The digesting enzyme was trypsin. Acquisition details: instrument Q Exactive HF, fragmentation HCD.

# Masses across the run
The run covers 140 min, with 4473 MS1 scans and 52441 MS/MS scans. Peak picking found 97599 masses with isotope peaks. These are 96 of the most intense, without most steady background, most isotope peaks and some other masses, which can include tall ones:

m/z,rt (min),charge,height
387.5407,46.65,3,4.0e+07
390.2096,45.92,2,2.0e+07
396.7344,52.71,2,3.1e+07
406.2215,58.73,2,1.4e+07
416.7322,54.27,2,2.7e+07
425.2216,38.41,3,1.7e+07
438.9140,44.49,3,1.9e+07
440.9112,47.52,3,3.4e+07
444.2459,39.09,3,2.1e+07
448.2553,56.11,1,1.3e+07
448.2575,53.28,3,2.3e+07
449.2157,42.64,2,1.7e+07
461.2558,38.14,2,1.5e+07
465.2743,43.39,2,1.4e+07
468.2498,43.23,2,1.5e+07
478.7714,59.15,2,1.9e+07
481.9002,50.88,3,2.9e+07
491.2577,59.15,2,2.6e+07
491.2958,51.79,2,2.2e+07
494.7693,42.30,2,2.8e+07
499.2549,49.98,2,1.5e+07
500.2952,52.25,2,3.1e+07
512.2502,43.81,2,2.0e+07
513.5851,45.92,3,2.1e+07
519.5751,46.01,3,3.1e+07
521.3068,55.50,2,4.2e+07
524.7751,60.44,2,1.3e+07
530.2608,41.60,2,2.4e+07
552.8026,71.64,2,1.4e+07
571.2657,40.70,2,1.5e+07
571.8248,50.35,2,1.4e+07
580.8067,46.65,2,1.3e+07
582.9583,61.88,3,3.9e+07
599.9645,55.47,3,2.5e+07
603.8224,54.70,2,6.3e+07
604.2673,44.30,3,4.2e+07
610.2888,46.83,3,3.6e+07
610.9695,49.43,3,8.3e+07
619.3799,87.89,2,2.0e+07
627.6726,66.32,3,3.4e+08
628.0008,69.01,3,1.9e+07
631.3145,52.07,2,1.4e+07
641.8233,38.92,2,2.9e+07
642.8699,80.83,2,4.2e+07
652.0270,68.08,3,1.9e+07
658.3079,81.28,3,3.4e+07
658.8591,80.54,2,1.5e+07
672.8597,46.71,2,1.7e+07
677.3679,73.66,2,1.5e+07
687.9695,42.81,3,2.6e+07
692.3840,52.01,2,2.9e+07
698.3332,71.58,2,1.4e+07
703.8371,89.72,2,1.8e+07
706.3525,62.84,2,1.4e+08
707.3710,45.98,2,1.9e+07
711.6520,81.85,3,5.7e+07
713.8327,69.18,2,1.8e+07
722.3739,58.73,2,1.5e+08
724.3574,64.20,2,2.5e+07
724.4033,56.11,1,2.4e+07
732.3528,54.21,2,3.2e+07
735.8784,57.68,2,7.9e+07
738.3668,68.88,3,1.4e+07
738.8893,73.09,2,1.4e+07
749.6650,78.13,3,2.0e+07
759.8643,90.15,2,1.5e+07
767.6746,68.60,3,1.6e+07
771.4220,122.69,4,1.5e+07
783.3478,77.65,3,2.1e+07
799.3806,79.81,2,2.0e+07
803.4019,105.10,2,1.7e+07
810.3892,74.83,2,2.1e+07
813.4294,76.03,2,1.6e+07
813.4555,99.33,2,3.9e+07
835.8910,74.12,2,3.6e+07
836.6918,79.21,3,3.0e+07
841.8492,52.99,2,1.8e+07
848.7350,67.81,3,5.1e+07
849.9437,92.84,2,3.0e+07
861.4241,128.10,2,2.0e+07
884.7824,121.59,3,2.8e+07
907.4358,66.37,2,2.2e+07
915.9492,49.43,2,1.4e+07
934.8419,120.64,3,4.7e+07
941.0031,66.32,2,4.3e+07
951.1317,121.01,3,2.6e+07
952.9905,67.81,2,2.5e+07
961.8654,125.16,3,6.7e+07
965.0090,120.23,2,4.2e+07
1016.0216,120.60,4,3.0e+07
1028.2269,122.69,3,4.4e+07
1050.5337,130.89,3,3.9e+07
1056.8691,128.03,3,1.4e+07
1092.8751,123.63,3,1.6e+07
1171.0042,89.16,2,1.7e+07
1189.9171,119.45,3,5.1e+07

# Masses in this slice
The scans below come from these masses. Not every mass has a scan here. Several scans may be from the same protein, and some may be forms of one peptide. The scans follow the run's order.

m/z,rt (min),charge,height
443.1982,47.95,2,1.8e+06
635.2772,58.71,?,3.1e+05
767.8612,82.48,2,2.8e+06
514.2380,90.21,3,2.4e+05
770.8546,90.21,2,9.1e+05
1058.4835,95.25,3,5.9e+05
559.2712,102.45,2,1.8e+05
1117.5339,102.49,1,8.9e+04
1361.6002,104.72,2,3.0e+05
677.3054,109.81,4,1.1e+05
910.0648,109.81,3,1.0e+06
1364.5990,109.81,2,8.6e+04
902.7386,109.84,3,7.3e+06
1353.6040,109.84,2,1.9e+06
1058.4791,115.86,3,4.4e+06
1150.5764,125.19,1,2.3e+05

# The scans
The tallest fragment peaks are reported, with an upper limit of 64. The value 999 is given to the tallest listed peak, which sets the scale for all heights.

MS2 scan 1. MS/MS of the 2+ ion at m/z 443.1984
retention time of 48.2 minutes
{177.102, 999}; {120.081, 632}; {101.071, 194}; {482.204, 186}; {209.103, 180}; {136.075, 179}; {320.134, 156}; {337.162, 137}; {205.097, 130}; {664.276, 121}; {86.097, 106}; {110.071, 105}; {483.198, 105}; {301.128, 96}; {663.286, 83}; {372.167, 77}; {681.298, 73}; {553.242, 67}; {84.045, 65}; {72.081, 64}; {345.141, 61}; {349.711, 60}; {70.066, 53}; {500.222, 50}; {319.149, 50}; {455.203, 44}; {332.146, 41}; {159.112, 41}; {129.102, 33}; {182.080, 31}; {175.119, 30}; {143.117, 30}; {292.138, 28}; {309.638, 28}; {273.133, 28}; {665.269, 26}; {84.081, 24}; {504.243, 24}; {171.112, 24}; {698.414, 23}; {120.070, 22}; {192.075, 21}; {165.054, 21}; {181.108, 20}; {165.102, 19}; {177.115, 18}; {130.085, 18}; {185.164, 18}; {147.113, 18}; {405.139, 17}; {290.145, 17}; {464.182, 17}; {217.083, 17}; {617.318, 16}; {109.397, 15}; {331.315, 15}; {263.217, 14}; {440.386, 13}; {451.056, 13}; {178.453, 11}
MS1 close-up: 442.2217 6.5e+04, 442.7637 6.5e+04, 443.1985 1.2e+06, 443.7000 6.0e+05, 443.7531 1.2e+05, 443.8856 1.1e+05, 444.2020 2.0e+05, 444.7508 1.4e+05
Sequence: GFQAHYY [98%]
From: Scavenger receptor cysteine-rich domain-containing protein DMBT1 (Dmbt1, Q60997, Mus musculus)
Ions assigned: 177.102 (a2+), 120.081 (immonium F), 101.071 (immonium Q), 482.204 (y3+), 209.103 (internal AH), 136.075 (immonium Y), 337.162 (internal QAH), 205.097 (b2+), 664.276 (y5-NH3+), 110.071 (immonium H), 301.128 (internal HY), 372.167 (internal AHY), 681.298 (y5+), 553.242 (y4+), 84.045 (immonium Q-NH3), 345.141 (y2+), 500.222 (internal QAHY), 182.080 (y1+), 273.133 (internal HY-CO), 181.108 (internal AH-CO)

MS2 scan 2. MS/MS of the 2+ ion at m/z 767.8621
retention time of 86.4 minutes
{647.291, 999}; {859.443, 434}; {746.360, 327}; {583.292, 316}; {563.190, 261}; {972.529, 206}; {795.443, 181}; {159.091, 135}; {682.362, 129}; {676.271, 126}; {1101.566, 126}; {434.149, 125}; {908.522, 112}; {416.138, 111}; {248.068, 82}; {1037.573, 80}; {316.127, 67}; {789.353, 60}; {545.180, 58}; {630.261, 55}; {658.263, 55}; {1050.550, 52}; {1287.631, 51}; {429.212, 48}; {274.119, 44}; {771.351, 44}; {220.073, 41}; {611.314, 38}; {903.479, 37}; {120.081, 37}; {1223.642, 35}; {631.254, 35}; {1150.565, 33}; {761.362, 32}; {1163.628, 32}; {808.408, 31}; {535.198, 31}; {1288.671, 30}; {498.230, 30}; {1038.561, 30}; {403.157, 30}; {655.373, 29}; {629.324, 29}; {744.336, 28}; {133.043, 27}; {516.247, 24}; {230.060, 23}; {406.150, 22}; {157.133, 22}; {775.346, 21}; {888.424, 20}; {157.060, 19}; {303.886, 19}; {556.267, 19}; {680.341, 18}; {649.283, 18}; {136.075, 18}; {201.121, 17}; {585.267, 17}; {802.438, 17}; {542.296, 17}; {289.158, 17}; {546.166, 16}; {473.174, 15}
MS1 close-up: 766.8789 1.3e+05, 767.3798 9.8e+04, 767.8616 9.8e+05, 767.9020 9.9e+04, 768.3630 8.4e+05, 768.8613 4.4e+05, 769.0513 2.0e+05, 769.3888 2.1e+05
Sequence: C(cam)SWEILVPNM(ox)NR [99%]
From: Scavenger receptor cysteine-rich domain-containing protein DMBT1 (Dmbt1, Q60997, Mus musculus)
Ions assigned: 647.291 (y5+), 859.443 (y7+), 746.360 (y6+), 583.292 (y5-CH4SO+), 563.190 (b4+), 972.529 (y8+), 795.443 (y7-CH4SO+), 159.091 (immonium W), 682.362 (y6-CH4SO+), 676.271 (b5+), 1101.566 (y9+), 434.149 (b3+), 908.522 (y8-CH4SO+), 416.138 (b3-H2O+), 248.068 (b2+), 1037.573 (y9-CH4SO+), 316.127 (internal WE), 789.353 (b6+), 545.180 (b4-H2O+), 630.261 (y5-NH3+), 658.263 (b5-H2O+), 1287.631 (y10+), 429.212 (internal WEI), 274.119 (internal SW), 771.351 (b6-H2O+), 220.073 (a2+), 1223.642 (y10-CH4SO+), 761.362 (a6+), 535.198 (a4+), 403.157 (internal SWE), 133.043 (a1+), 230.060 (b2-H2O+), 406.150 (a3+), 888.424 (b7+), 542.296 (internal WEIL), 289.158 (y2+)

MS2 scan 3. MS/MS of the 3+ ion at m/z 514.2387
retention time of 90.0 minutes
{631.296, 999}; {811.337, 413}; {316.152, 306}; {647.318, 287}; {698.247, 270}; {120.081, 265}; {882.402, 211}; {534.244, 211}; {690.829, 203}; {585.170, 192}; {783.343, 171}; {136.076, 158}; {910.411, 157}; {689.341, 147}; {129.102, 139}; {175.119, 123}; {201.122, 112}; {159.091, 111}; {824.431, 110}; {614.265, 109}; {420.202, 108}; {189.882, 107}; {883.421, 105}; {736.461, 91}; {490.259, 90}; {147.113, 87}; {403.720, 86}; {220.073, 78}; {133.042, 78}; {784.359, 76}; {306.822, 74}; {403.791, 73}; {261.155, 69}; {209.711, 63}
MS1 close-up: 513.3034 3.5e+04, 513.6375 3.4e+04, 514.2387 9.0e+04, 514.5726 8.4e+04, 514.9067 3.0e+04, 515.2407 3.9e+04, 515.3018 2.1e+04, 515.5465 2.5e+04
Sequence: C(cam)SWEILVPNMNR with a sodium ion in place of a proton (+21.982 Da); the site is not settled [90%]
From: Scavenger receptor cysteine-rich domain-containing protein DMBT1 (Dmbt1, Q60997, Mus musculus)
Ions assigned: 631.296 (y5+), 811.337 (b6+), 316.152 (y5++), 647.318 (y10++), 698.247 (b5+), 534.244 (y4+), 690.829 (y11++), 585.170 (b4+), 783.343 (a6+), 910.411 (b7+), 175.119 (y1+), 159.091 (immonium W), 614.265 (y5-NH3+), 420.202 (y3+), 220.073 (a2+), 133.042 (a1+)

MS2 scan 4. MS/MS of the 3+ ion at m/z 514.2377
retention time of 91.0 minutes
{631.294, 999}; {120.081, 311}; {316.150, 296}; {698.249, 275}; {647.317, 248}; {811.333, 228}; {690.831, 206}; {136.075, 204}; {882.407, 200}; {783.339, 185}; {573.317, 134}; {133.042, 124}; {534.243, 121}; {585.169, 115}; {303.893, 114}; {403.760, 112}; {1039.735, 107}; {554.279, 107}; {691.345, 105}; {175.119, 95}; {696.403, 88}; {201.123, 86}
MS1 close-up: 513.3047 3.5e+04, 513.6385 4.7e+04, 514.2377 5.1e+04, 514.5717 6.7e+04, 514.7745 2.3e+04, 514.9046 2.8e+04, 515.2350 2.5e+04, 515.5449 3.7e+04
Same precursor as scan 3. Recurring here: that scan's b5+, b6+, y1+, y4+, y5+, y5++, y10++ and y11++.
Sequence: C(cam)SWEILVPNMNR and a sodium ion in place of a proton (+21.982 Da), position not fixed by the fragments [90%]
From: Scavenger receptor cysteine-rich domain-containing protein DMBT1 (Dmbt1, Q60997, Mus musculus)
Ions assigned: 631.294 (y5+), 316.150 (y5++), 698.249 (b5+), 647.317 (y10++), 811.333 (b6+), 690.831 (y11++), 783.339 (a6+), 133.042 (a1+), 534.243 (y4+), 585.169 (b4+), 554.279 (y9++), 175.119 (y1+)

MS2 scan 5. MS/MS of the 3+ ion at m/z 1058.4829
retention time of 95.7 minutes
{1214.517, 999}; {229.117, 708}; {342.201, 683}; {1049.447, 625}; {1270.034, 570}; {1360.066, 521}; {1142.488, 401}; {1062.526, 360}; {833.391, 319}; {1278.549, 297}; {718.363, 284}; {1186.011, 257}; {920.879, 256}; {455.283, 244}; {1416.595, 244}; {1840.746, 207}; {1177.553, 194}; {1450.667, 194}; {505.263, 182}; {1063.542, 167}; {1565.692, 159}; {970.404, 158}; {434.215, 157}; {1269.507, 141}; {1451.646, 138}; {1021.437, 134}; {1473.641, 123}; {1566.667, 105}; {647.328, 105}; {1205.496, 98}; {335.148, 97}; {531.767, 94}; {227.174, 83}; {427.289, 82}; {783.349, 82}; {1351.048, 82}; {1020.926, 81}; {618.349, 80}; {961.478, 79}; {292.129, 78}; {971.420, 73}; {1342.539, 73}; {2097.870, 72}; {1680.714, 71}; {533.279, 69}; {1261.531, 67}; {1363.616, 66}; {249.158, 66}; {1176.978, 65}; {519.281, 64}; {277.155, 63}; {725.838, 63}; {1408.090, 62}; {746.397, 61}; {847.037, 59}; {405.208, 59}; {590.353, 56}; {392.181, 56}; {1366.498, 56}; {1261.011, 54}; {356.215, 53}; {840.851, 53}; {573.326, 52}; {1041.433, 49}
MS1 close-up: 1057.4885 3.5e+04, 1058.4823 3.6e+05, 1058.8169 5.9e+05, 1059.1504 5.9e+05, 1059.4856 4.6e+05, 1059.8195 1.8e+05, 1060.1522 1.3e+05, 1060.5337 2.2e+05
Sequence: VEILYQGSWGTVC(cam)DDSWDTKDANVVC(cam)R [99%]
From: Scavenger receptor cysteine-rich domain-containing protein DMBT1 (Dmbt1, Q60997, Mus musculus)
Ions assigned: 1214.517 (y21++), 229.117 (b2+), 342.201 (b3+), 1049.447 (y18++), 1270.034 (y22-NH3++), 1360.066 (y23++), 1142.488 (y19++), 1062.526 (y9+), 833.391 (y7+), 1278.549 (y22++), 718.363 (y6+), 1186.011 (y20++), 920.879 (y15++), 455.283 (b4+), 1416.595 (y24++), 1840.746 (y15+), 1177.553 (y10+), 1450.667 (y12+), 1565.692 (y13+), 970.404 (y16++), 434.215 (y3+), 647.328 (y5+), 1205.496 (y21-H2O++), 335.148 (y2+), 531.767 (y9++), 227.174 (internal IL), 427.289 (a4+), 783.349 (y13++), 1351.048 (y23-H2O++), 1020.926 (y17++), 618.349 (b5+), 961.478 (y8+), 292.129 (internal YQ), 2097.870 (y18+), 1680.714 (y14+), 533.279 (y4+), 1363.616 (y11+), 249.158 (internal LY-CO), 1176.978 (y20-H2O++), 519.281 (internal EILY), 277.155 (internal LY), 725.838 (y12++), 1408.090 (y24-NH3++), 746.397 (b6+), 405.208 (internal LYQ), 590.353 (a5+), 356.215 (internal EIL), 840.851 (y14++)

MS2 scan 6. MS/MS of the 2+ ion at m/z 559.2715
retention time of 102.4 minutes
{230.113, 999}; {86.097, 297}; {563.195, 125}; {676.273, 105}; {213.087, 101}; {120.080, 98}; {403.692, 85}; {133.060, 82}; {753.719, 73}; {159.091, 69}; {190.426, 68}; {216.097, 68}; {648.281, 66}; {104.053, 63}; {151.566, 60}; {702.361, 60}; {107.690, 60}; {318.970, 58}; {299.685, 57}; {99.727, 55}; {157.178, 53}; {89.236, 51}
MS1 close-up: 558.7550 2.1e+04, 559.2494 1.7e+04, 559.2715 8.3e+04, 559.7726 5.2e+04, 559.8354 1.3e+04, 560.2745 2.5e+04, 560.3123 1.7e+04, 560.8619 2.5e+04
Against scan 2, this peptide measures about 417.18 Da lighter. Recurring here: scan 2's b4+ and b5+. Moved by the same mass: scan 2's y5+ to 230.113 (y2+ here).
Sequence: C(cam)SWEILVPN [99%]
From: Scavenger receptor cysteine-rich domain-containing protein DMBT1 (Dmbt1, Q60997, Mus musculus)
Ions assigned: 230.113 (y2+), 86.097 (immonium L/I), 563.195 (b4+), 676.273 (b5+), 213.087 (y2-NH3+), 133.060 (y1+), 159.091 (immonium W), 648.281 (a5+)

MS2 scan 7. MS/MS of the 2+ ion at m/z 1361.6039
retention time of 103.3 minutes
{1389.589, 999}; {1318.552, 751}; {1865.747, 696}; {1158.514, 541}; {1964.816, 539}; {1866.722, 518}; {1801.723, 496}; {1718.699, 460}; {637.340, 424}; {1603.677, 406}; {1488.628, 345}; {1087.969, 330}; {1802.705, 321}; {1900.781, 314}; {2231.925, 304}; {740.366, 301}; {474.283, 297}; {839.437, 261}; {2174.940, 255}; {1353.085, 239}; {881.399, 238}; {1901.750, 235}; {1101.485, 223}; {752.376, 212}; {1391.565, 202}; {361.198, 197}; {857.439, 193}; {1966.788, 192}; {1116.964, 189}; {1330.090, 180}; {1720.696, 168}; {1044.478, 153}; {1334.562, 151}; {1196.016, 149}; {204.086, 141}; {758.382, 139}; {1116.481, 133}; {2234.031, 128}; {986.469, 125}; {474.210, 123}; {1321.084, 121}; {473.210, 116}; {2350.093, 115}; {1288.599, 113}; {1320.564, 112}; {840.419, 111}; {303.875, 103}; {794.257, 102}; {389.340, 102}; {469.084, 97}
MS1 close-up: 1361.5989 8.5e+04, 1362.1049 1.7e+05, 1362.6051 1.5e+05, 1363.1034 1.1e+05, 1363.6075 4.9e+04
Sequence: FGQGTGPIVM(ox)DDVAC(cam)GGYEDYLWR [99%]
From: Scavenger receptor cysteine-rich domain-containing protein DMBT1 (Dmbt1, Q60997, Mus musculus)
Ions assigned: 1389.589 (y11+), 1318.552 (y10+), 1865.747 (y15+), 1158.514 (y9+), 1964.816 (y16+), 1718.699 (y14+), 637.340 (y4+), 1603.677 (y13+), 1488.628 (y12+), 1087.969 (y18++), 2231.925 (b21-NH3+), 740.366 (b8-H2O+), 474.283 (y3+), 839.437 (b9-H2O+), 2174.940 (y18+), 1353.085 (parent-NH3++), 881.399 (y6+), 1101.485 (y8+), 752.376 (y5+), 361.198 (y2+), 857.439 (b9+), 1044.478 (y7+), 758.382 (b8+), 1116.481 (y19++), 986.469 (b10-H2O+), 473.210 (b5-H2O+), 840.419 (b9-NH3+)

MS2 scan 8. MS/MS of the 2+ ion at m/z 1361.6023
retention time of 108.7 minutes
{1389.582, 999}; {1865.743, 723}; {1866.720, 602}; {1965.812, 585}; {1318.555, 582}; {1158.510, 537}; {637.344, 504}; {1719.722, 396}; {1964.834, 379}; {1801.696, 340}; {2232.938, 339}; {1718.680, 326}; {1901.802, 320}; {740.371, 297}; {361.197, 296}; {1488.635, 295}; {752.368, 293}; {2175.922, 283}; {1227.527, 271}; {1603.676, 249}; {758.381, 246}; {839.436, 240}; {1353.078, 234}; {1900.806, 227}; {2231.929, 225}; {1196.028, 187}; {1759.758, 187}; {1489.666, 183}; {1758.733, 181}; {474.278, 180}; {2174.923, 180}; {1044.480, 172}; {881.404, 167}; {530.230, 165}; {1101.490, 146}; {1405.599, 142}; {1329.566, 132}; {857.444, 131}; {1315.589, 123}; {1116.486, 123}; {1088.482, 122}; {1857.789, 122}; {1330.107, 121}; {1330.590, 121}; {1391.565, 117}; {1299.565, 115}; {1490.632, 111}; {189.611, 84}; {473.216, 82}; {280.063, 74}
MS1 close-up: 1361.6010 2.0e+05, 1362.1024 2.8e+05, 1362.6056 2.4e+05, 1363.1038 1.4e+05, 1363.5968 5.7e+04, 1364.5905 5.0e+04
Same precursor as scan 7, but 5 min later. The peaks in common include scan 7's y11+, y12+, y13+, y14+, y15+, y16+, y18+ and y19++.
Sequence: FGQGTGPIVM(ox)DDVAC(cam)GGYEDYLWR [99%]
From: Scavenger receptor cysteine-rich domain-containing protein DMBT1 (Dmbt1, Q60997, Mus musculus)
Ions assigned: 1389.582 (y11+), 1865.743 (y15+), 1318.555 (y10+), 1158.510 (y9+), 637.344 (y4+), 1964.834 (y16+), 2232.938 (y19+ isotope), 1718.680 (y14+), 1901.802 (y16-CH4SO+ isotope), 740.371 (b8-H2O+), 361.197 (y2+), 1488.635 (y12+), 752.368 (y5+), 2175.922 (y18+ isotope), 1603.676 (y13+), 758.381 (b8+), 839.436 (b9-H2O+), 1353.078 (parent-NH3++), 1900.806 (y16-CH4SO+), 2231.929 (y19+), 474.278 (y3+), 2174.923 (y18+), 1044.480 (y7+), 881.404 (y6+), 530.230 (b6-H2O+), 1101.490 (y8+), 857.444 (b9+), 1315.589 (b13-H2O+), 1116.486 (y19++), 473.216 (b5-H2O+)

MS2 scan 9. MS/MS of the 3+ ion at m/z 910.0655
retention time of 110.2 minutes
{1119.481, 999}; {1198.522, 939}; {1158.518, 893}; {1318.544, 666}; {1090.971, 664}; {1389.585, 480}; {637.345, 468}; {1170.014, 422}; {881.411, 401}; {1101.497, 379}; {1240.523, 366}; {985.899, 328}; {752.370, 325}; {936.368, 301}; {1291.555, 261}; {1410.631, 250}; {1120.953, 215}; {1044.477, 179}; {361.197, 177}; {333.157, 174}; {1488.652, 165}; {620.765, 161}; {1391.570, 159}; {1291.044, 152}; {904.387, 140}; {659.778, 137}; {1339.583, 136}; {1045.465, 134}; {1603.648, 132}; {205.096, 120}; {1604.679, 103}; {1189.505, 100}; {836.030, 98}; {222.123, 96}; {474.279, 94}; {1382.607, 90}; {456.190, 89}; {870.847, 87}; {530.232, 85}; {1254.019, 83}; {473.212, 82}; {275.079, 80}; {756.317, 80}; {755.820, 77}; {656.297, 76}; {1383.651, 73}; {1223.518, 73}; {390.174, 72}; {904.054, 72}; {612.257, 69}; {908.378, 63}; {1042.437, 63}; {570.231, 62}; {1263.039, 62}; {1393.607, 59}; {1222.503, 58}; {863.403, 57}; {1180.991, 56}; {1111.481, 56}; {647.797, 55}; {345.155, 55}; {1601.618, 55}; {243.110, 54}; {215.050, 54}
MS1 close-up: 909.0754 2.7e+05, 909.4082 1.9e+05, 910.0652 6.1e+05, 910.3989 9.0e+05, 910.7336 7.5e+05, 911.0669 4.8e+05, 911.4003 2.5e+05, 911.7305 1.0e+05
Relative to scan 7, this peptide measures about 5.98 Da heavier. The peaks in common include scan 7's y5+, y6+, y7+, y8+, y9+, y10+, y11+ and y12+. Shifted by that mass, divided by the ion's charge: that scan's y18++ to 1090.971, y19++ to 1119.481.
Sequence: FGQGTGPIVMDDVAC(cam)GGYEDYLWR with a sodium ion in place of a proton (+21.982 Da); the site is not settled [90%]
From: Scavenger receptor cysteine-rich domain-containing protein DMBT1 (Dmbt1, Q60997, Mus musculus)
Ions assigned: 1119.481 (y19++), 1198.522 (y21++), 1158.518 (y9+), 1318.544 (y10+), 1090.971 (y18++), 1389.585 (y11+), 637.345 (y4+), 1170.014 (y20++), 881.411 (y6+), 1101.497 (y8+), 1240.523 (b12+), 985.899 (y16++), 752.370 (y5+), 936.368 (y15++), 1291.555 (y23++ isotope), 1410.631 (b14+), 1044.477 (y7+), 361.197 (y2+), 333.157 (b3+), 1488.652 (y12+), 1291.044 (y23++), 904.387 (parent-NH3+++), 659.778 (y10++), 1339.583 (b13+), 205.096 (b2+), 1189.505 (y21-H2O++), 474.279 (y3+), 870.847 (y14++), 530.232 (b6-H2O+), 1254.019 (y22-NH3++), 473.212 (b5-H2O+), 275.079 (internal C(cam)GG), 390.174 (b4+), 904.054 (parent-H2O+++), 1042.437 (y17++), 1393.607 (b14-NH3+), 1222.503 (b12-H2O+), 863.403 (y6-H2O+), 243.110 (internal GQG)

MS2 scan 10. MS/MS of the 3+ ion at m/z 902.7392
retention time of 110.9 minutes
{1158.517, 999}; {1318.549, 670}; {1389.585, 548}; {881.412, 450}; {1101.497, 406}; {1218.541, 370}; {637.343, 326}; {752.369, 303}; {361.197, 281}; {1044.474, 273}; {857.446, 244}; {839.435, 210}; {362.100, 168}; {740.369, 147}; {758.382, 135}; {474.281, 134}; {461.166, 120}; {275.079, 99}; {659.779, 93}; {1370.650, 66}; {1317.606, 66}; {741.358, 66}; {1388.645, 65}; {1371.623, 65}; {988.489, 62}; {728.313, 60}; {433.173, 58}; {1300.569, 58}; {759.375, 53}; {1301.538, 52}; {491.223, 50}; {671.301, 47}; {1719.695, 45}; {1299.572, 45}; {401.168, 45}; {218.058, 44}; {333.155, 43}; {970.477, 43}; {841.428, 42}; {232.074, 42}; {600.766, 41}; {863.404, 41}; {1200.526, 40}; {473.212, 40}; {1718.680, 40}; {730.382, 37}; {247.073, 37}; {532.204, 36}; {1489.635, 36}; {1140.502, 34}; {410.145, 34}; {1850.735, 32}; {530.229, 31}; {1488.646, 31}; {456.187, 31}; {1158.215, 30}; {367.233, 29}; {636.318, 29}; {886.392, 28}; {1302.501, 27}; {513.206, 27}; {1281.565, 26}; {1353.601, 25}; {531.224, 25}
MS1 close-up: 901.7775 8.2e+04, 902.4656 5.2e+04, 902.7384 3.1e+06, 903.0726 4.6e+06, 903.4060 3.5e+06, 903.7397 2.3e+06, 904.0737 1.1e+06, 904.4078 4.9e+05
Against scan 8, this peptide measures about 15.99 Da lighter. The peaks in common include scan 8's y5+, y6+, y7+, y8+, y9+, y10+, y11+ and y12+.
Sequence: FGQGTGPIVMDDVAC(cam)GGYEDYLWR [99%]
From: Scavenger receptor cysteine-rich domain-containing protein DMBT1 (Dmbt1, Q60997, Mus musculus)
Ions assigned: 1158.517 (y9+), 1318.549 (y10+), 1389.585 (y11+), 881.412 (y6+), 1101.497 (y8+), 1218.541 (b12+), 637.343 (y4+), 752.369 (y5+), 361.197 (y2+), 1044.474 (y7+), 857.446 (b9+), 839.435 (b9-H2O+), 362.100 (internal MDD), 740.369 (b8-H2O+), 758.382 (b8+), 474.281 (y3+), 461.166 (internal VMDD), 275.079 (internal C(cam)GG), 659.779 (y10++), 1317.606 (b13+), 741.358 (b8-NH3+), 1388.645 (b14+), 1371.623 (b14-NH3+), 988.489 (b10+), 491.223 (b5+), 671.301 (internal PIVMDD), 401.168 (internal DDVA), 218.058 (internal C(cam)G), 333.155 (b3+), 970.477 (b10-H2O+), 232.074 (internal AC(cam)), 863.404 (y6-H2O+), 1200.526 (b12-H2O+), 473.212 (b5-H2O+), 730.382 (a8+), 247.073 (internal MD), 1140.502 (y9-H2O+), 530.229 (b6-H2O+), 1488.646 (y12+), 367.233 (internal GPIV), 1353.601 (parent++)

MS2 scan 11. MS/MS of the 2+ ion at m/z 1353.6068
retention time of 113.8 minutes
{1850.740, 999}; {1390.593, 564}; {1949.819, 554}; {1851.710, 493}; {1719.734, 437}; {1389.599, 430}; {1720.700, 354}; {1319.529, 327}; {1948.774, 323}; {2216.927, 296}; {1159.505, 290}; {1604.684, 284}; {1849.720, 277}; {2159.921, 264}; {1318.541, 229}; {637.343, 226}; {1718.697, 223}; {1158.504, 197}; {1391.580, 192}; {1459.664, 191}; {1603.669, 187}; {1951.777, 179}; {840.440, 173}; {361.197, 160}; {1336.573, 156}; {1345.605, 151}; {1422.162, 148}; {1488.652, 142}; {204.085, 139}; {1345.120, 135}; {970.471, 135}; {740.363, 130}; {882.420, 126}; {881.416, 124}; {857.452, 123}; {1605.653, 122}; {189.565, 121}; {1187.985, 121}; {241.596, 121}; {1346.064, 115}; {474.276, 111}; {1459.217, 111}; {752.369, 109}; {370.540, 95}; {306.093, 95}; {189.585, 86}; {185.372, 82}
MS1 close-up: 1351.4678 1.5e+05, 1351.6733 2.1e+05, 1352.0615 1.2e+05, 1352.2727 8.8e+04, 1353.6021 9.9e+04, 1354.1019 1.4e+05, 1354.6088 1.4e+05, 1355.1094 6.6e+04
The same neutral mass as scan 10, in a different charge state, but 3 min later. The peaks in common include that scan's y3+, y4+, y5+, y6+, y9+, y10+, y11+ and y12+.
Sequence: FGQGTGPIVMDDVAC(cam)GGYEDYLWR [99%]
From: Scavenger receptor cysteine-rich domain-containing protein DMBT1 (Dmbt1, Q60997, Mus musculus)
Ions assigned: 1390.593 (y11+ isotope), 1389.599 (y11+), 1948.774 (y16+), 1604.684 (y13+ isotope), 1849.720 (y15+), 1318.541 (y10+), 637.343 (y4+), 1718.697 (y14+), 1158.504 (y9+), 1603.669 (y13+), 840.440 (b9-NH3+), 361.197 (y2+), 1488.652 (y12+), 970.471 (b10-H2O+), 740.363 (b8-H2O+), 882.420 (y6+ isotope), 881.416 (y6+), 857.452 (b9+), 474.276 (y3+), 752.369 (y5+)

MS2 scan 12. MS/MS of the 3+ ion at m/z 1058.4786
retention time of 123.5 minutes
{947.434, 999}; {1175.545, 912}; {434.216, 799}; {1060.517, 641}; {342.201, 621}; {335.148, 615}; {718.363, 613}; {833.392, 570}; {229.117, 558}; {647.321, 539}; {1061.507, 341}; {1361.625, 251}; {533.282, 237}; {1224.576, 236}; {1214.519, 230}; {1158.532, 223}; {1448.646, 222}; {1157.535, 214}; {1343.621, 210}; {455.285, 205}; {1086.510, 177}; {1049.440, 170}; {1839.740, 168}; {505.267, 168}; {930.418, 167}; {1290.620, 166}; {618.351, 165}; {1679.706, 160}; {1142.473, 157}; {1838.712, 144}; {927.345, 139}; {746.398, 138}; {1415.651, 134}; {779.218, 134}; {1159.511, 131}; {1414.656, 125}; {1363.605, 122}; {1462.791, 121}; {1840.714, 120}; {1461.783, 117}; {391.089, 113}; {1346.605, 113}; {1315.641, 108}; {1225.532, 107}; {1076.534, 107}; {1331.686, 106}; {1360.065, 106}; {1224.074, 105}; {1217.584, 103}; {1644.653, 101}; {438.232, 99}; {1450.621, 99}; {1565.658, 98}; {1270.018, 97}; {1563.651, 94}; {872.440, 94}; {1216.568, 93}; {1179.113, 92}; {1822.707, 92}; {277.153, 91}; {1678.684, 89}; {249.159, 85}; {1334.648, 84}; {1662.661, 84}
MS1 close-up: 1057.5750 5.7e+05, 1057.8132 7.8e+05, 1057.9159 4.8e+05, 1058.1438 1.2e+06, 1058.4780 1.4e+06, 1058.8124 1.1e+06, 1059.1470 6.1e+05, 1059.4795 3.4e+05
Same precursor as scan 5, but 28 min later. Recurring here: scan 5's y4+, y5+, y6+, y7+, y18++, y19++, y21++ and y23++.
Sequence: VEILYQGSWGTVC(cam)DDSWDTKDANVVC(cam)R [99%]
From: Scavenger receptor cysteine-rich domain-containing protein DMBT1 (Dmbt1, Q60997, Mus musculus)
Ions assigned: 434.216 (y3+), 342.201 (b3+), 335.148 (y2+), 718.363 (y6+), 833.392 (y7+), 229.117 (b2+), 647.321 (y5+), 1361.625 (b24-H2O++), 533.282 (y4+), 1214.519 (y21++), 455.285 (b4+), 1049.440 (y18++), 618.351 (b5+), 1142.473 (y19++), 746.398 (b6+), 391.089 (internal C(cam)DD), 1346.605 (y11-NH3+), 1315.641 (b12-H2O+), 1076.534 (b9+), 1360.065 (y23++), 1217.584 (b11-NH3+), 1270.018 (y22-NH3++), 872.440 (b8-H2O+), 1822.707 (y15-H2O+), 277.153 (internal LY), 249.159 (internal LY-CO)

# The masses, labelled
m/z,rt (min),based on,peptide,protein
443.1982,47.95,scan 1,GFQAHYY,Dmbt1
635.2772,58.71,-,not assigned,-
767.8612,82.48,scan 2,C(cam)SWEILVPNM(ox)NR,Dmbt1
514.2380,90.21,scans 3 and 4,"C(cam)SWEILVPNMNR plus a sodium ion in place of a proton (+21.982 Da), site not determined",Dmbt1
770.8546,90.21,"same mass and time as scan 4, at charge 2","C(cam)SWEILVPNMNR plus a sodium ion in place of a proton (+21.982 Da), site not determined",Dmbt1
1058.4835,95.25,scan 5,VEILYQGSWGTVC(cam)DDSWDTKDANVVC(cam)R,Dmbt1
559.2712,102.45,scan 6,C(cam)SWEILVPN,Dmbt1
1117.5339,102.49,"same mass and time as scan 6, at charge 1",C(cam)SWEILVPN,Dmbt1
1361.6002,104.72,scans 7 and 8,FGQGTGPIVM(ox)DDVAC(cam)GGYEDYLWR,Dmbt1
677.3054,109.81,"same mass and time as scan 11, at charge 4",FGQGTGPIVMDDVAC(cam)GGYEDYLWR,Dmbt1
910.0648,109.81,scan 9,FGQGTGPIVMDDVAC(cam)GGYEDYLWR with a sodium ion in place of a proton (+21.982 Da) (unlocalised),Dmbt1
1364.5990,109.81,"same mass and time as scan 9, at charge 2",FGQGTGPIVMDDVAC(cam)GGYEDYLWR with a sodium ion in place of a proton (+21.982 Da); the site is not settled,Dmbt1
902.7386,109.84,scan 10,FGQGTGPIVMDDVAC(cam)GGYEDYLWR,Dmbt1
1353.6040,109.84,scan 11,FGQGTGPIVMDDVAC(cam)GGYEDYLWR,Dmbt1
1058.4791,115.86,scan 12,VEILYQGSWGTVC(cam)DDSWDTKDANVVC(cam)R,Dmbt1
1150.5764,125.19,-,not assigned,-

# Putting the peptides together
- Scans 1, 2, 3, 4, 5, 6, 7, 8, 9, 10, 11 and 12: 5 peptides of Scavenger receptor cysteine-rich domain-containing protein DMBT1 (Dmbt1, Q60997, Mus musculus). These scans cover residues 518-541, 893-919, 1124-1130 and 1165-1176 of its 2085 residues.